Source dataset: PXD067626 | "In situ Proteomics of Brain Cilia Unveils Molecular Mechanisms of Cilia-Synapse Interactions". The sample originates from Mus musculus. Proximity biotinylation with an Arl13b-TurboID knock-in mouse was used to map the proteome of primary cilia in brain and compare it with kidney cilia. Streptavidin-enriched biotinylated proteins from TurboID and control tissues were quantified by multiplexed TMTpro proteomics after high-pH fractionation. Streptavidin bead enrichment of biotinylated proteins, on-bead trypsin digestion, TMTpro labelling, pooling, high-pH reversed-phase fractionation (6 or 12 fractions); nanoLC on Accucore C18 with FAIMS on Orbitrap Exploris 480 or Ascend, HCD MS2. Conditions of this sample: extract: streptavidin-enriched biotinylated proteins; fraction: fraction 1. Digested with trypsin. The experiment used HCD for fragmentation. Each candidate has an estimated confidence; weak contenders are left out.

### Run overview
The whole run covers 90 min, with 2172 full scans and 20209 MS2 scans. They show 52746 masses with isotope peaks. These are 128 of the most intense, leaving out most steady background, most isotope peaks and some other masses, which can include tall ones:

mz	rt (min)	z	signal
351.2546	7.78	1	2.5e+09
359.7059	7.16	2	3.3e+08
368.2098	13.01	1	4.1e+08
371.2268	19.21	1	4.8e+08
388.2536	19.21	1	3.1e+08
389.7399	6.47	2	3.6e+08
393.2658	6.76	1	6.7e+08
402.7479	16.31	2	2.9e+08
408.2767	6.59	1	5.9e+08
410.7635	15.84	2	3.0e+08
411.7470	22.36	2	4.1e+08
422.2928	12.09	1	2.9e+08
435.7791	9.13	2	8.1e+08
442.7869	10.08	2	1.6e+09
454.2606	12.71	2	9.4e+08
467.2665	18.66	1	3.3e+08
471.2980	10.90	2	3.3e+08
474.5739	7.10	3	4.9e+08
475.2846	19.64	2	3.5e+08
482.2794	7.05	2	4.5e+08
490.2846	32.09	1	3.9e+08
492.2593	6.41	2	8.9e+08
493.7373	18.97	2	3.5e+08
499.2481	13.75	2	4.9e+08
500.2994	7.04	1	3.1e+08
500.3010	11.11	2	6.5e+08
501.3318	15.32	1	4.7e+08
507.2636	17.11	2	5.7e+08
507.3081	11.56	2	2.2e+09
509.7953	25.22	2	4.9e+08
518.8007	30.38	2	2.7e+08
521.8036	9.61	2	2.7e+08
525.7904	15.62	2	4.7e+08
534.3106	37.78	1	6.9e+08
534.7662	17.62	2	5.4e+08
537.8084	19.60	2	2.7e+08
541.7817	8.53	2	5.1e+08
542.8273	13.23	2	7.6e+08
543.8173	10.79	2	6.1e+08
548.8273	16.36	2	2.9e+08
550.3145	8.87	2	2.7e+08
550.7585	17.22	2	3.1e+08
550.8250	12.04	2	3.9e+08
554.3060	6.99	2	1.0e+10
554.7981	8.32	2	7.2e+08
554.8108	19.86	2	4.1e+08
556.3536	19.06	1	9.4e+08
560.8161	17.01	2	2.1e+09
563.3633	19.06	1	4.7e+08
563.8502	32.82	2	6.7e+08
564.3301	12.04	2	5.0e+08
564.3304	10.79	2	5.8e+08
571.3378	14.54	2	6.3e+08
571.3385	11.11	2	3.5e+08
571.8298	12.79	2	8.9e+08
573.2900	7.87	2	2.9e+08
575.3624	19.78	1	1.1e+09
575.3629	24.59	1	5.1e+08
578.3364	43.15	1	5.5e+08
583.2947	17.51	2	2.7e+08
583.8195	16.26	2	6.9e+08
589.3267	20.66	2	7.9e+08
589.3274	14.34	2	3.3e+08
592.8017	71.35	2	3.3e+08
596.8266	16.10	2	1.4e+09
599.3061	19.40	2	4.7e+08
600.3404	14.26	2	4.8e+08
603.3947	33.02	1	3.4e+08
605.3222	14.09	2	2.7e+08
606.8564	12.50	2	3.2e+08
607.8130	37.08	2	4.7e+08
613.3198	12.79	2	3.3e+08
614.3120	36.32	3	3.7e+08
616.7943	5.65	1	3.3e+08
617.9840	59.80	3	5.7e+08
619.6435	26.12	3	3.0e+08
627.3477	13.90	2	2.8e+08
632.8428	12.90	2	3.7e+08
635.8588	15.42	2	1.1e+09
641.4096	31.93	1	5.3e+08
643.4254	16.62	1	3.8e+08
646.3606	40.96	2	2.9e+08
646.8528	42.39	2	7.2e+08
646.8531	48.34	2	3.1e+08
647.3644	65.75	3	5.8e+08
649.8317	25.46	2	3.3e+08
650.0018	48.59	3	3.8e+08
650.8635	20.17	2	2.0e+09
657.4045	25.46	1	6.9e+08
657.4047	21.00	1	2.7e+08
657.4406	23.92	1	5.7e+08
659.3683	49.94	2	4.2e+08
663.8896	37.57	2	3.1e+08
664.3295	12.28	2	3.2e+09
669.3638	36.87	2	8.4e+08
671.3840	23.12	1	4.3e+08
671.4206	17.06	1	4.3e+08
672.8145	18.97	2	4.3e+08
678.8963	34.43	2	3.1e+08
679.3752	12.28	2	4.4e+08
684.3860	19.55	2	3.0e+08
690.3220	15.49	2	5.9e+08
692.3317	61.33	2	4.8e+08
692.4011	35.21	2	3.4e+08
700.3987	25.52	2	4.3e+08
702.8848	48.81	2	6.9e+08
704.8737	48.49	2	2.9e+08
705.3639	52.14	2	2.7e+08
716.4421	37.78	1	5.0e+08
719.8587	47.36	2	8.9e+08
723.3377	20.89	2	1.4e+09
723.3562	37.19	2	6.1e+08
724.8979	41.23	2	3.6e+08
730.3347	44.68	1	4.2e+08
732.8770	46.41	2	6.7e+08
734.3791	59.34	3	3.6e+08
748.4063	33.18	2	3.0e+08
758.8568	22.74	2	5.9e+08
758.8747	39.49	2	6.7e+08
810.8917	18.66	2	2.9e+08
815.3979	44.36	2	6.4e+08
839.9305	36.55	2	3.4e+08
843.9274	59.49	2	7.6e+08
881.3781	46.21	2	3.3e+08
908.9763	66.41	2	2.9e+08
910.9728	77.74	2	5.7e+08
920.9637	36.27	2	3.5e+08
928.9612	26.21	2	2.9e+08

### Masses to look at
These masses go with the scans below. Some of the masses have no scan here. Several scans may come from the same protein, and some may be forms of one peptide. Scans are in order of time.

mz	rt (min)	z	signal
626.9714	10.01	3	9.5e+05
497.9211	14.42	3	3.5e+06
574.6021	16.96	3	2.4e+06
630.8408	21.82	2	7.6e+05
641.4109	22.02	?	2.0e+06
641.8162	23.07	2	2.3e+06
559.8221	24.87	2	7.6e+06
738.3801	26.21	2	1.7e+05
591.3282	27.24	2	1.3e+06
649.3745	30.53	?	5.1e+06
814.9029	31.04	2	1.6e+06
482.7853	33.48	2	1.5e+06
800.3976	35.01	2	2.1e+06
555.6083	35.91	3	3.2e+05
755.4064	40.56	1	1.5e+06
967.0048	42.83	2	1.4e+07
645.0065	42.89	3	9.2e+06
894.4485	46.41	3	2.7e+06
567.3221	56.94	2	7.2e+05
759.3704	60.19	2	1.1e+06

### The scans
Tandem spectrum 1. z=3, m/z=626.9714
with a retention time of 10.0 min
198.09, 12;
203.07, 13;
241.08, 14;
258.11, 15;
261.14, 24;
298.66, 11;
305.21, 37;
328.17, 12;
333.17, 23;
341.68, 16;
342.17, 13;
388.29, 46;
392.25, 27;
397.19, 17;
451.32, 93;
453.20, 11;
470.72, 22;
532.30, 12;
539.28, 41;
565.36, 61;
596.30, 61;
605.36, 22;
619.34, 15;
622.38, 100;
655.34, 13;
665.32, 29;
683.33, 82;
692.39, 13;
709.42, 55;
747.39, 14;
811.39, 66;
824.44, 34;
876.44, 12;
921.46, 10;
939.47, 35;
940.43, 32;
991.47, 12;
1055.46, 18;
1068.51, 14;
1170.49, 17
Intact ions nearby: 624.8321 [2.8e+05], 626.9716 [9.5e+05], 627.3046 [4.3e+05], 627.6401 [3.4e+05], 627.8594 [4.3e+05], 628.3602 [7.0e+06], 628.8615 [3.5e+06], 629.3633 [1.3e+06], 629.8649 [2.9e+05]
Proposed sequence: [TMTpro]-SM[Oxidation]GSQEDDSGNK[TMTpro]
Probability: 99%
Fragment annotation: y1 = 451.32, y2 = 565.36, y3 = 622.38, y4 = 709.42, y5 = 824.44, y6 = 939.47, y7 = 1068.51, b1 = 392.25, b2 = 539.28, b3 = 596.30, b4 = 683.33, b5 = 811.39, b6 = 940.43, b7 = 1055.46, b8 = 1170.49, y3-NH3 = 605.36, y4-NH3 = 692.39, y6-H2O = 921.46, b3-CH4SO = 532.30, b4-CH4SO = 619.34, b4-H2O = 665.32, b5-CH4SO = 747.39, b6-CH4SO = 876.44, b7-CH4SO = 991.47, a4 = 655.34, DS internal = 203.07, QE internal = 258.11, tag ion = 305.21

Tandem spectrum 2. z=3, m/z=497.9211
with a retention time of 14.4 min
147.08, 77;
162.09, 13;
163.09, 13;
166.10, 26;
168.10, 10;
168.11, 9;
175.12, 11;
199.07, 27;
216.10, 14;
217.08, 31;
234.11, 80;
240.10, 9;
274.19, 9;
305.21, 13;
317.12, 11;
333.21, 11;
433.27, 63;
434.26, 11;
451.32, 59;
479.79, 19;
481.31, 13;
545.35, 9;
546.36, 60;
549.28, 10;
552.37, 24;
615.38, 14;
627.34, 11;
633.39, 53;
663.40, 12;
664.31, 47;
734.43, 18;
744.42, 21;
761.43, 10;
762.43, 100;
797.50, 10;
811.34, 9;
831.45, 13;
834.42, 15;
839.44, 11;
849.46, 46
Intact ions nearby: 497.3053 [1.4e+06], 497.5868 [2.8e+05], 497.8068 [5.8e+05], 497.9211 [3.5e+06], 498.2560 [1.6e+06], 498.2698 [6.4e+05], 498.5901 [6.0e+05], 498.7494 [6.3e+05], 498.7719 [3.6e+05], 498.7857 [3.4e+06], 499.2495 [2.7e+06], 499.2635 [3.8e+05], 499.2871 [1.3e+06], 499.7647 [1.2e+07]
Proposed sequence: [TMTpro]-EDDM[Oxidation]ETK[TMTpro]
Probability: 99%
Fragment annotation: y1 = 451.32, y2 = 552.37, b1 = 434.26, b2 = 549.28, b3 = 664.31, b4 = 811.34, y3-H2O = 663.40, tag ion = 305.21

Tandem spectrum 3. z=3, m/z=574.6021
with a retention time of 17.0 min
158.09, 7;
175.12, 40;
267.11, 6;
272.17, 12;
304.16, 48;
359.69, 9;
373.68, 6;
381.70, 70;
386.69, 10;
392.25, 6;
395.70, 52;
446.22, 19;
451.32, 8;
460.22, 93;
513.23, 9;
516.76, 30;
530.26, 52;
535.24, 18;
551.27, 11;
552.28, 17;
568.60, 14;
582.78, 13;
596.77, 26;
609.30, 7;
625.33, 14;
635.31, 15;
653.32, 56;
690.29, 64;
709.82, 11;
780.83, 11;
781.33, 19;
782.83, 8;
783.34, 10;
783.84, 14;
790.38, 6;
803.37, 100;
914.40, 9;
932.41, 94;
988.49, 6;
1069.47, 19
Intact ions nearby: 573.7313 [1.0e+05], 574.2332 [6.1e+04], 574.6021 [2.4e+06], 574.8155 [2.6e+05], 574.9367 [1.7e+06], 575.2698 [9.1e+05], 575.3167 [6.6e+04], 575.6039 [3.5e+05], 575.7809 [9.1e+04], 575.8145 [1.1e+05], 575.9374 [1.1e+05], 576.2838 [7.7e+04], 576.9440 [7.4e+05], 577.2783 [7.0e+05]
Proposed sequence: [TMTpro]-SC[Carbamidomethyl]THELC[Carbamidomethyl]PEER
Probability: 99%
Fragment annotation: y1 = 175.12, y2 = 304.16, y4 = 530.26, y5 = 690.29, y6 = 803.37, y7 = 932.41, y8 = 1069.47, y8 2+ = 535.24, b1 = 392.25, b2 = 552.28, b3 = 653.32, b4 = 790.38, b4 2+ = 395.70, b5 2+ = 460.22, b6 2+ = 516.76, b7 2+ = 596.77, b9 2+ = 709.82, y1-NH3 = 158.09, y4-NH3 = 513.23, y7-H2O = 914.40, b3-H2O = 635.31, b4-H2O 2+ = 386.69, a3 = 625.33, prec-H2O 3+ = 568.60, HE internal = 267.11

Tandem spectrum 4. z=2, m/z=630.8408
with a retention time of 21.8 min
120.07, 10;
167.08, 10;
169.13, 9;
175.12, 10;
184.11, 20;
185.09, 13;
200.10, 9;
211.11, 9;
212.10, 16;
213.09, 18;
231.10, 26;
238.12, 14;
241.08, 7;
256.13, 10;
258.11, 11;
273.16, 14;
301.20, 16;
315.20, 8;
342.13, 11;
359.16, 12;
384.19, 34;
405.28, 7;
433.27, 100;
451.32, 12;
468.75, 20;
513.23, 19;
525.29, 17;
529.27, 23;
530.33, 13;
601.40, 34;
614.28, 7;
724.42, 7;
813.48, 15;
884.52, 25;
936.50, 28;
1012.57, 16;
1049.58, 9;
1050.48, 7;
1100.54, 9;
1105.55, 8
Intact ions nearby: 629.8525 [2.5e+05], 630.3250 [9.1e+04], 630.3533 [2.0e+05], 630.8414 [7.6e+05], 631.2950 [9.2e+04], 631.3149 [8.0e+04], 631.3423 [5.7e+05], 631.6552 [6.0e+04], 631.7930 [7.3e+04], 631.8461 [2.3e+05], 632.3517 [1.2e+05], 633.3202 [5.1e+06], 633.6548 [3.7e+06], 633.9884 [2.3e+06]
Proposed sequence: [TMTpro]-QPVPSAQET
Probability: 99%
Fragment annotation: y1 = 120.07, b1 = 433.27, b2 = 530.33, b5 = 813.48, b6 = 884.52, b7 = 1012.57, y2-H2O = 231.10, y3-H2O = 359.16, y6-H2O = 614.28, a1 = 405.28, a3 = 601.40, PSA-H2O internal = 238.12, PSA internal = 256.13, PSAQ internal = 384.19, PSAQE internal = 513.23

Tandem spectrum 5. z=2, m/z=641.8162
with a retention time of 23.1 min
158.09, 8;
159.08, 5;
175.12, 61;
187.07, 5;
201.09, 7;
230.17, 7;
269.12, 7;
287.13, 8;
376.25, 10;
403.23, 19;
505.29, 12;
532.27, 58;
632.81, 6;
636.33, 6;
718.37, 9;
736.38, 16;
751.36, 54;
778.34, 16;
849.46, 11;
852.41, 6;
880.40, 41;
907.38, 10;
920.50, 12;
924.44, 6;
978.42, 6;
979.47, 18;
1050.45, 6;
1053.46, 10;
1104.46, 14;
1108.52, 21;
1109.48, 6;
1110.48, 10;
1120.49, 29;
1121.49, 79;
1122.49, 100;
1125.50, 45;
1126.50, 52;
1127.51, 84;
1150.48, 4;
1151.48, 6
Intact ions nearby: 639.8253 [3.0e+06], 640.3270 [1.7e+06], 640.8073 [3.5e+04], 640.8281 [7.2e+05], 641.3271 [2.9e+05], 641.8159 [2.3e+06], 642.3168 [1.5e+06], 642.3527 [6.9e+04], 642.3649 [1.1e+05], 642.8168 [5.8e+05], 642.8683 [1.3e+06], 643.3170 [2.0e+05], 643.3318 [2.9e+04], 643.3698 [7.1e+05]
Proposed sequence: [TMTpro]-AEMDEVER
Probability: 99%
Fragment annotation: y1 = 175.12, y3 = 403.23, y4 = 532.27, y6 = 778.34, y7 = 907.38, b1 = 376.25, b2 = 505.29, b3 = 636.33, b4 = 751.36, b5 = 880.40, b6 = 979.47, b7 = 1108.52, y1-NH3 = 158.09, y2-NH3 = 287.13, a5 = 852.41, prec-H2O 2+ = 632.81

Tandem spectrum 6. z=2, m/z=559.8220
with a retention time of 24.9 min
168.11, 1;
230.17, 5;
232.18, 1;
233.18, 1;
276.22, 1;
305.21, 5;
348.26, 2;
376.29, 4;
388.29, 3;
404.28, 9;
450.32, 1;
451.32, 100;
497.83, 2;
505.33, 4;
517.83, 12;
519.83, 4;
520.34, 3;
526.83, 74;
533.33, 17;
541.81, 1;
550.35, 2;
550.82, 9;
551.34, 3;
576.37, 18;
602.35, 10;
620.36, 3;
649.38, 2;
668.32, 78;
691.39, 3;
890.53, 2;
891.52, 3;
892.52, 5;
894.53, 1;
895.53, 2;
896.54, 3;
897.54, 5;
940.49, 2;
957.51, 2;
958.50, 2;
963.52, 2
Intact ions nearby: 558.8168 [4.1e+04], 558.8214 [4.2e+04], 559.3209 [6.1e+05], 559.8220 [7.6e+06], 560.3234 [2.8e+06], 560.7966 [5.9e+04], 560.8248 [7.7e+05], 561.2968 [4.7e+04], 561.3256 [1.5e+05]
Proposed sequence: unassigned

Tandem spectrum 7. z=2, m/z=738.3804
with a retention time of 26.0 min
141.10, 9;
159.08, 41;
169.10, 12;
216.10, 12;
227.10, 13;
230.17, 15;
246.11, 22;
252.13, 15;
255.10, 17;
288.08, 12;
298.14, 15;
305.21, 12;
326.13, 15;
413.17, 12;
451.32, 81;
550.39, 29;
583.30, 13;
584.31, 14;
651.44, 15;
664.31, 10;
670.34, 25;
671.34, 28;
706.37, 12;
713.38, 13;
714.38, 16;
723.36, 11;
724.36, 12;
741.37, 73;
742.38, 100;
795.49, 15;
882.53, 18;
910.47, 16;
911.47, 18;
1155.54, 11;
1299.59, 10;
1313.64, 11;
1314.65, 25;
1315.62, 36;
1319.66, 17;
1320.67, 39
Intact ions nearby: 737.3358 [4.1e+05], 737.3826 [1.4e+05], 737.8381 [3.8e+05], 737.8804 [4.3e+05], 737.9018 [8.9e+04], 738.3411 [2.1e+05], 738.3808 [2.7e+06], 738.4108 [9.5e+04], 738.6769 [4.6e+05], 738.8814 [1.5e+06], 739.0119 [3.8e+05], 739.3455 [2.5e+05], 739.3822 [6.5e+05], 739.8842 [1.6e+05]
Proposed sequence: [TMTpro]-EDDMETK[TMTpro]
Probability: 90%
Fragment annotation: y1 = 451.32, b3 = 664.31, y5-NH3 = 910.47, tag ion = 305.21

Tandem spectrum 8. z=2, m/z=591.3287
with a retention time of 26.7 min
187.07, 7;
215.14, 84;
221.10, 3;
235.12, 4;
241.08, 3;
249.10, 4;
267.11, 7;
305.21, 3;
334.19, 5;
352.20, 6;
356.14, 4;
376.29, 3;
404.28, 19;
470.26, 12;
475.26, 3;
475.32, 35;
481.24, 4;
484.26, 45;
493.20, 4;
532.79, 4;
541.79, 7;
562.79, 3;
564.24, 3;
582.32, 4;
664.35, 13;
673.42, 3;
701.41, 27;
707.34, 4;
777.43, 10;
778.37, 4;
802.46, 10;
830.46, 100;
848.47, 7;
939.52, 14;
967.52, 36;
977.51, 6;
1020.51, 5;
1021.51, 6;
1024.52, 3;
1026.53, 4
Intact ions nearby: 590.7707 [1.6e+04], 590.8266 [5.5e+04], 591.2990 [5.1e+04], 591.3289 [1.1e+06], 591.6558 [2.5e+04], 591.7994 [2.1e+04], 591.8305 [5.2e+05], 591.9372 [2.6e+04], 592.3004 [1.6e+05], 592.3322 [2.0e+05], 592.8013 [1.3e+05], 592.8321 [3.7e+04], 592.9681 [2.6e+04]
Proposed sequence: [TMTpro]-VAPEEHPV
Probability: 99%
Fragment annotation: y2 = 215.14, y3 = 352.20, y4 = 481.24, y6 = 707.34, y7 = 778.37, b1 = 404.28, b2 = 475.32, b4 = 701.41, b5 = 830.46, b6 = 967.52, b6 2+ = 484.26, b7 2+ = 532.79, y3-H2O = 334.19, b6-H2O 2+ = 475.26, a1 = 376.29, a4 = 673.42, a5 = 802.46, a6 = 939.52, prec-H2O 2+ = 582.32, HP internal = 235.12, EH-H2O internal = 249.10, EH internal = 267.11, PEE internal = 356.14, PEEH internal = 493.20, tag ion = 305.21

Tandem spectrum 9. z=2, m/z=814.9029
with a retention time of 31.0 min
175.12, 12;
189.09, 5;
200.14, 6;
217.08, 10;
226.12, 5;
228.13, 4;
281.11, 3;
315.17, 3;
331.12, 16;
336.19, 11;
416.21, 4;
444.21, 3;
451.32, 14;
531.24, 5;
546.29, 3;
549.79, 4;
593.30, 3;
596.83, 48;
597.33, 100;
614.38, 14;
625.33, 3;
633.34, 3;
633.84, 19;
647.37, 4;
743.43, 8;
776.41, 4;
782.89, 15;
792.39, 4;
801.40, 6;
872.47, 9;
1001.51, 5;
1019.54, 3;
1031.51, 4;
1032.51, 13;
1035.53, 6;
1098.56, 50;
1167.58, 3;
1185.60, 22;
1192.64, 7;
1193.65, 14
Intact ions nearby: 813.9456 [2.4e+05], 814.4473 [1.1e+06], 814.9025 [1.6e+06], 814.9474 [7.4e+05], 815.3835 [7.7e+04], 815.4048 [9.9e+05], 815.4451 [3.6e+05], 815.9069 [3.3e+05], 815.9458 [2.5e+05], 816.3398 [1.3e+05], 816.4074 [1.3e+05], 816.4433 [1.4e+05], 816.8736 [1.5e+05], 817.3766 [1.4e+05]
Proposed sequence: SENISPEEEYK[TMTpro]
Probability: 99%
Fragment annotation: y1 = 451.32, y2 = 614.38, y3 = 743.43, y4 = 872.47, y5 = 1001.51, y6 = 1098.56, y6 2+ = 549.79, y7 = 1185.60, y7 2+ = 593.30, b2 = 217.08, b3 = 331.12, b4 = 444.21, b5 = 531.24, y7-H2O = 1167.58, a2 = 189.09, a4 = 416.21, NIS internal = 315.17

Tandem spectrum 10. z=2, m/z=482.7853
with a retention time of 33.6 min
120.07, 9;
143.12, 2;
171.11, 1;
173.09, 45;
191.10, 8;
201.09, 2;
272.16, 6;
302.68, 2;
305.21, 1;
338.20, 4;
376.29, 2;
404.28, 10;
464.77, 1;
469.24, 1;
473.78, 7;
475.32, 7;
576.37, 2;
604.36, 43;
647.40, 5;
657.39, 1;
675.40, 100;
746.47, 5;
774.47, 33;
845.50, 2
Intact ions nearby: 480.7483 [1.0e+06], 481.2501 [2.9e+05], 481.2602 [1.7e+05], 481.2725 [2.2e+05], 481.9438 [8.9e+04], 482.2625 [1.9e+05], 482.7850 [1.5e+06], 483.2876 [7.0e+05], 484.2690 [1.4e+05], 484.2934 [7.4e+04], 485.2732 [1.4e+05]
Proposed sequence: [TMTpro]-VAEAVAT
Probability: 99%
Fragment annotation: y1 = 120.07, y2 = 191.10, b1 = 404.28, b2 = 475.32, b3 = 604.36, b4 = 675.40, b5 = 774.47, b6 = 845.50, y2-H2O = 173.09, y3-H2O = 272.16, b4-H2O = 657.39, a1 = 376.29, a3 = 576.37, a4 = 647.40, a5 = 746.47, prec-H2O 2+ = 473.78, AV-CO internal = 143.12, AV internal = 171.11, AE internal = 201.09, tag ion = 305.21

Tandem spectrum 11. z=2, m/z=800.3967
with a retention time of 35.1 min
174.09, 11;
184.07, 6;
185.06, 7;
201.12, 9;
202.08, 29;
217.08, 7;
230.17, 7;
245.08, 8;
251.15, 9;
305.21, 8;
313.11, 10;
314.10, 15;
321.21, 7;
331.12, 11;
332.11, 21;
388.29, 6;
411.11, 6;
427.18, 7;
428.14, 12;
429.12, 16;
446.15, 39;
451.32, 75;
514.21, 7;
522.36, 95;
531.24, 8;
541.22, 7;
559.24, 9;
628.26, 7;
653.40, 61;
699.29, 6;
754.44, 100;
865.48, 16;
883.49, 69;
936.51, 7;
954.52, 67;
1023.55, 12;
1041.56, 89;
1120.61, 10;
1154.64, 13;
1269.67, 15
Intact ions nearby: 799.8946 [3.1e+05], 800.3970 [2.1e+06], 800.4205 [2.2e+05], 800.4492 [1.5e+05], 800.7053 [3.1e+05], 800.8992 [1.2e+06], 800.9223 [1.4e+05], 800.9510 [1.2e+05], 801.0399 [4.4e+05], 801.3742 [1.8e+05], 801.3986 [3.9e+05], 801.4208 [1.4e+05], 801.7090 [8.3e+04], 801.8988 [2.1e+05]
Proposed sequence: NSEDLSAETMAK[TMTpro]
Probability: 99%
Fragment annotation: y1 = 451.32, y2 = 522.36, y3 = 653.40, y4 = 754.44, y5 = 883.49, y6 = 954.52, y7 = 1041.56, y8 = 1154.64, y9 = 1269.67, b2 = 202.08, b3 = 331.12, b4 = 446.15, b5 = 559.24, y5-H2O = 865.48, y6-H2O = 936.51, y7-H2O = 1023.55, b2-H2O = 184.07, b2-NH3 = 185.06, b3-H2O = 313.11, b3-NH3 = 314.10, b4-H2O = 428.14, b4-NH3 = 429.12, b5-H2O = 541.22, b6-H2O = 628.26, b7-H2O = 699.29, a2 = 174.09, a5 = 531.24, LS internal = 201.12, SE internal = 217.08, ED internal = 245.08, SED internal = 332.11, tag ion = 305.21

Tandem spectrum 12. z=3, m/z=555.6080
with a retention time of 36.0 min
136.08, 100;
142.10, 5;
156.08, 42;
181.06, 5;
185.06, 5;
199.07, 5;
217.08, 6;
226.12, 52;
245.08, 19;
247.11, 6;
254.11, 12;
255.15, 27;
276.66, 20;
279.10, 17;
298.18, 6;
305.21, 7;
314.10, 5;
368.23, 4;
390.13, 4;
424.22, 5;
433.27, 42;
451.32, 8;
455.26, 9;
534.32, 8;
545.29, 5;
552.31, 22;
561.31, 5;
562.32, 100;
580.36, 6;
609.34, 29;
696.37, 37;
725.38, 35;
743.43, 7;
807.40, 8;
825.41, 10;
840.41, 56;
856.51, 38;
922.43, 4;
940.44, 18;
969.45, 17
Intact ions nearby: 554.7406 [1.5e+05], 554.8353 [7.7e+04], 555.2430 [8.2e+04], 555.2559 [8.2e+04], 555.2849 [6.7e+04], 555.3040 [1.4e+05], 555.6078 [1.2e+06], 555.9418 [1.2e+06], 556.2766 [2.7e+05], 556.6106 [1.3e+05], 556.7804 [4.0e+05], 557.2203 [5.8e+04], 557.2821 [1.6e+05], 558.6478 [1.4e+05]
Proposed sequence: [TMTpro]-QEYDESGPSIVH
Probability: 99%
Fragment annotation: y1 = 156.08, y2 = 255.15, y3 = 368.23, y4 = 455.26, y5 = 552.31, y5 2+ = 276.66, y6 = 609.34, y7 = 696.37, y8 = 825.41, y9 = 940.44, b1 = 433.27, b2 = 562.32, b3 = 725.38, b4 = 840.41, b5 = 969.45, y8-H2O = 807.40, y9-H2O = 922.43, b2-NH3 = 545.29, a2 = 534.32, ES-H2O internal = 199.07, ES internal = 217.08, DE internal = 245.08, YD internal = 279.10, PSI internal = 298.18, Y immonium = 136.08, tag ion = 305.21

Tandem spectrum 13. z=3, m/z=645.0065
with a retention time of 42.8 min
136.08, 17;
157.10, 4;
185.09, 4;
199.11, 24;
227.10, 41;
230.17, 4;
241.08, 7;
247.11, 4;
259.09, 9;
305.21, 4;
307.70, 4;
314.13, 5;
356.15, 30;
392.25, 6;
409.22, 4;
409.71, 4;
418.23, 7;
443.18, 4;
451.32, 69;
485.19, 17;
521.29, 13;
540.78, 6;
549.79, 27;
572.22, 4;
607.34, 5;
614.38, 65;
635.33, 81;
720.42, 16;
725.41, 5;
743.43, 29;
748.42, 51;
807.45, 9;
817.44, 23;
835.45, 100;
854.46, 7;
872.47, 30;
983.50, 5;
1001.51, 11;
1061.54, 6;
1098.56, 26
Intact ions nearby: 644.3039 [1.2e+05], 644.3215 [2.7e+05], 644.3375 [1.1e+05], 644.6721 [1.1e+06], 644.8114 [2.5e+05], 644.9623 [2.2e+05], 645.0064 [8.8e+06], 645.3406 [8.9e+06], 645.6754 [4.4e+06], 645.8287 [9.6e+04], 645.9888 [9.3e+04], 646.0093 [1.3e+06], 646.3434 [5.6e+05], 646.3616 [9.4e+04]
Compared with scan 9, the neutral mass is about 304.21 Da heavier. Shared peaks include scan 9's y1, y2, y3, y4, y5, y6 and y6 2+. Shifted by that mass: that scan's b2 to 521.29, b3 to 635.33, b4 to 748.42, b5 to 835.45.
Proposed sequence: [TMTpro]-SENISPEEEYK[TMTpro]
Probability: 99%
Fragment annotation: y1 = 451.32, y2 = 614.38, y2 2+ = 307.70, y3 = 743.43, y4 = 872.47, y5 = 1001.51, y6 = 1098.56, y6 2+ = 549.79, b1 = 392.25, b2 = 521.29, b3 = 635.33, b4 = 748.42, b5 = 835.45, b7 = 1061.54, y3-H2O = 725.41, y4-H2O = 854.46, y5-H2O = 983.50, y6-H2O 2+ = 540.78, b5-H2O = 817.44, a3 = 607.34, a4 = 720.42, a5 = 807.45, SP-CO internal = 157.10, SP internal = 185.09, PE-CO internal = 199.11, PE internal = 227.10, EE-H2O internal = 241.08, EE internal = 259.09, SPE internal = 314.13, PEE internal = 356.15, SPEE internal = 443.18, PEEE internal = 485.19, Y immonium = 136.08, tag ion = 305.21

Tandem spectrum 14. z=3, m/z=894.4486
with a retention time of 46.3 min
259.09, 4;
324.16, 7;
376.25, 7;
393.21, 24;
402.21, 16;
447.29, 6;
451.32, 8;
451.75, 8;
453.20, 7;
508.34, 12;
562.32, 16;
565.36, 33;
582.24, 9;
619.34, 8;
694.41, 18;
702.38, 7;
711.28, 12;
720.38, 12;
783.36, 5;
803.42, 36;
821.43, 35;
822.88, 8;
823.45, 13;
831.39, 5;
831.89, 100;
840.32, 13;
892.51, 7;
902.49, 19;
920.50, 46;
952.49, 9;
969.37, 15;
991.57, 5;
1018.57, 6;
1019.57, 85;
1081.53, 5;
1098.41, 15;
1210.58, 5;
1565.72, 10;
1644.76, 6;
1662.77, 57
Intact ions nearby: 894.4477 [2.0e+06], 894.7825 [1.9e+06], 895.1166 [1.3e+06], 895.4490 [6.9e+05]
Proposed sequence: [TMTpro]-AADGTTVVPPEEEEEEEGGK[TMTpro]
Probability: 99%
Fragment annotation: y1 = 451.32, y2 = 508.34, y3 = 565.36, y4 = 694.41, y5 = 823.45, y6 = 952.49, y7 = 1081.53, y8 = 1210.58, y11 = 1565.72, y11 2+ = 783.36, y12 = 1662.77, y12 2+ = 831.89, b1 = 376.25, b2 = 447.29, b3 = 562.32, b4 = 619.34, b5 = 720.38, b6 = 821.43, b7 = 920.50, b8 = 1019.57, y12-H2O = 1644.76, y12-H2O 2+ = 822.88, b5-H2O = 702.38, b6-H2O = 803.42, b7-H2O = 902.49, a7 = 892.51, a8 = 991.57, EE internal = 259.09, PPE internal = 324.16, PPEE internal = 453.20, PPEEE internal = 582.24, PPEEEE internal = 711.28

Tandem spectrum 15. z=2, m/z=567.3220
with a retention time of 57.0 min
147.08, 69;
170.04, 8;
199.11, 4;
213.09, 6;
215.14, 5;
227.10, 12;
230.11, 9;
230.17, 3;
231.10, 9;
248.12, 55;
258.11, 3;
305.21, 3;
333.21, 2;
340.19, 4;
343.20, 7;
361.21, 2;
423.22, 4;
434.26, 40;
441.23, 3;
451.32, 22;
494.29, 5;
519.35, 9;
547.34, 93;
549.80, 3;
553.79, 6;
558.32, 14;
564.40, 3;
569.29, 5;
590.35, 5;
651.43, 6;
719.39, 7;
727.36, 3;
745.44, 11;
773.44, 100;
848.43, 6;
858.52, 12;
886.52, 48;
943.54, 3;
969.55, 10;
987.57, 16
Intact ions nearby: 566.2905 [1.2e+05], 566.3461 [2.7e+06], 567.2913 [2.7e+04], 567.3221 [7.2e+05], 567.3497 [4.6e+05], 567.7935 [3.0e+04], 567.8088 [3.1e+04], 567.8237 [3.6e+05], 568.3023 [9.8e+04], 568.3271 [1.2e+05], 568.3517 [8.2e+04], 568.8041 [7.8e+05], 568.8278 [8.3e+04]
Proposed sequence: [TMTpro]-EIPELTQ
Probability: 98%
Fragment annotation: y1 = 147.08, y2 = 248.12, y3 = 361.21, b1 = 434.26, b2 = 547.34, b4 = 773.44, b5 = 886.52, b6 = 987.57, y2-H2O = 230.11, y2-NH3 = 231.10, y3-H2O = 343.20, y5-H2O = 569.29, b6-H2O = 969.55, a2 = 519.35, a4 = 745.44, a5 = 858.52, prec-H2O 2+ = 558.32, PE-CO internal = 199.11, LT internal = 215.14, PE internal = 227.10, IPE internal = 340.19, PELT internal = 441.23, tag ion = 305.21

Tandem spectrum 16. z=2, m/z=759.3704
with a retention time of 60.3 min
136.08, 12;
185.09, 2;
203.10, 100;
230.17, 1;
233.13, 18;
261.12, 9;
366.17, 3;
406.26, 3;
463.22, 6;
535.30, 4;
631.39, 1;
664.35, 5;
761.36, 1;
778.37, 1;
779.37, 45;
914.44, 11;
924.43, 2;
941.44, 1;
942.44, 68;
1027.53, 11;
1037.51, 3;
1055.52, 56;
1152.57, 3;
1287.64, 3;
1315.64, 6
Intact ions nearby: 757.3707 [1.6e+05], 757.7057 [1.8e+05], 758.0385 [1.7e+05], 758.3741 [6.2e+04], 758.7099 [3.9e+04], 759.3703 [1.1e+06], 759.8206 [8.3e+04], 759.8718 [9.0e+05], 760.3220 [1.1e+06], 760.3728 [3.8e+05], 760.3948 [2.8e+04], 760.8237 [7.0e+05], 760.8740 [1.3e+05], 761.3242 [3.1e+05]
Proposed sequence: [TMTpro]-TEEDYIPYPS
Probability: 99%
Fragment annotation: y2 = 203.10, y3 = 366.17, y4 = 463.22, b1 = 406.26, b2 = 535.30, b3 = 664.35, b4 = 779.37, b5 = 942.44, b6 = 1055.52, b7 = 1152.57, b8 = 1315.64, y2-H2O = 185.09, b4-H2O = 761.36, b5-H2O = 924.43, b6-H2O = 1037.51, a5 = 914.44, a6 = 1027.53, a8 = 1287.64, PY-CO internal = 233.13, PY internal = 261.12, Y immonium = 136.08

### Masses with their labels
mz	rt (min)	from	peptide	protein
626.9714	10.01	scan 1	[TMTpro]-SM[Oxidation]GSQEDDSGNK[TMTpro]	Cops3
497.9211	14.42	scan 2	[TMTpro]-EDDM[Oxidation]ETK[TMTpro]	Ppme1
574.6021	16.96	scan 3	[TMTpro]-SC[Carbamidomethyl]THELC[Carbamidomethyl]PEER	Nckap1
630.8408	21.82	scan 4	[TMTpro]-QPVPSAQET	Cpt1c
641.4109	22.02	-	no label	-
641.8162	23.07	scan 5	[TMTpro]-AEMDEVER	Diaph1
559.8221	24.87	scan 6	no label	-
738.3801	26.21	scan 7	[TMTpro]-EDDMETK[TMTpro]	Ppme1
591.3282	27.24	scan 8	[TMTpro]-VAPEEHPV	Actg1 (or a close relative)
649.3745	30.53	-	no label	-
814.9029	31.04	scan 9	SENISPEEEYK[TMTpro]	Nckap1
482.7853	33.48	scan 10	[TMTpro]-VAEAVAT	Ppme1
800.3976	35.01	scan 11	NSEDLSAETMAK[TMTpro]	Ppme1
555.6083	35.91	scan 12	[TMTpro]-QEYDESGPSIVH	Actg1 (or a close relative)
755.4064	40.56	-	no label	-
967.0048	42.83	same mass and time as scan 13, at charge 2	[TMTpro]-SENISPEEEYK[TMTpro]	Nckap1
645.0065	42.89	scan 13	[TMTpro]-SENISPEEEYK[TMTpro]	Nckap1
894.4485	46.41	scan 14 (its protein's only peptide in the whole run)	[TMTpro]-AADGTTVVPPEEEEEEEGGK[TMTpro]	Farp1 (rests on one peptide)
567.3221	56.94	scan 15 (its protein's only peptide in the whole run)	[TMTpro]-EIPELTQ	Faim (rests on one peptide)
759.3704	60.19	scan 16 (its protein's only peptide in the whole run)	[TMTpro]-TEEDYIPYPS	Rap1gap (rests on one peptide)

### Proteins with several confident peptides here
- Scans 2, 7, 10 and 11: 3 peptides of Protein phosphatase methylesterase 1 (Ppme1, Q8BVQ5). These scans cover residues 122-133, 274-280 and 359-365 of its 386 residues.
- Scans 3, 9 and 13: 2 peptides of Nck-associated protein 1 (Nckap1, P28660). These scans cover residues 578-588 and 984-994 of its 1128 residues.
- Scans 8 and 12: 2 peptides of Actin, cytoplasmic 2 (Actg1, P63260). These scans cover residues 96-103 and 360-371 of its 375 residues. Each could also come from a close relative.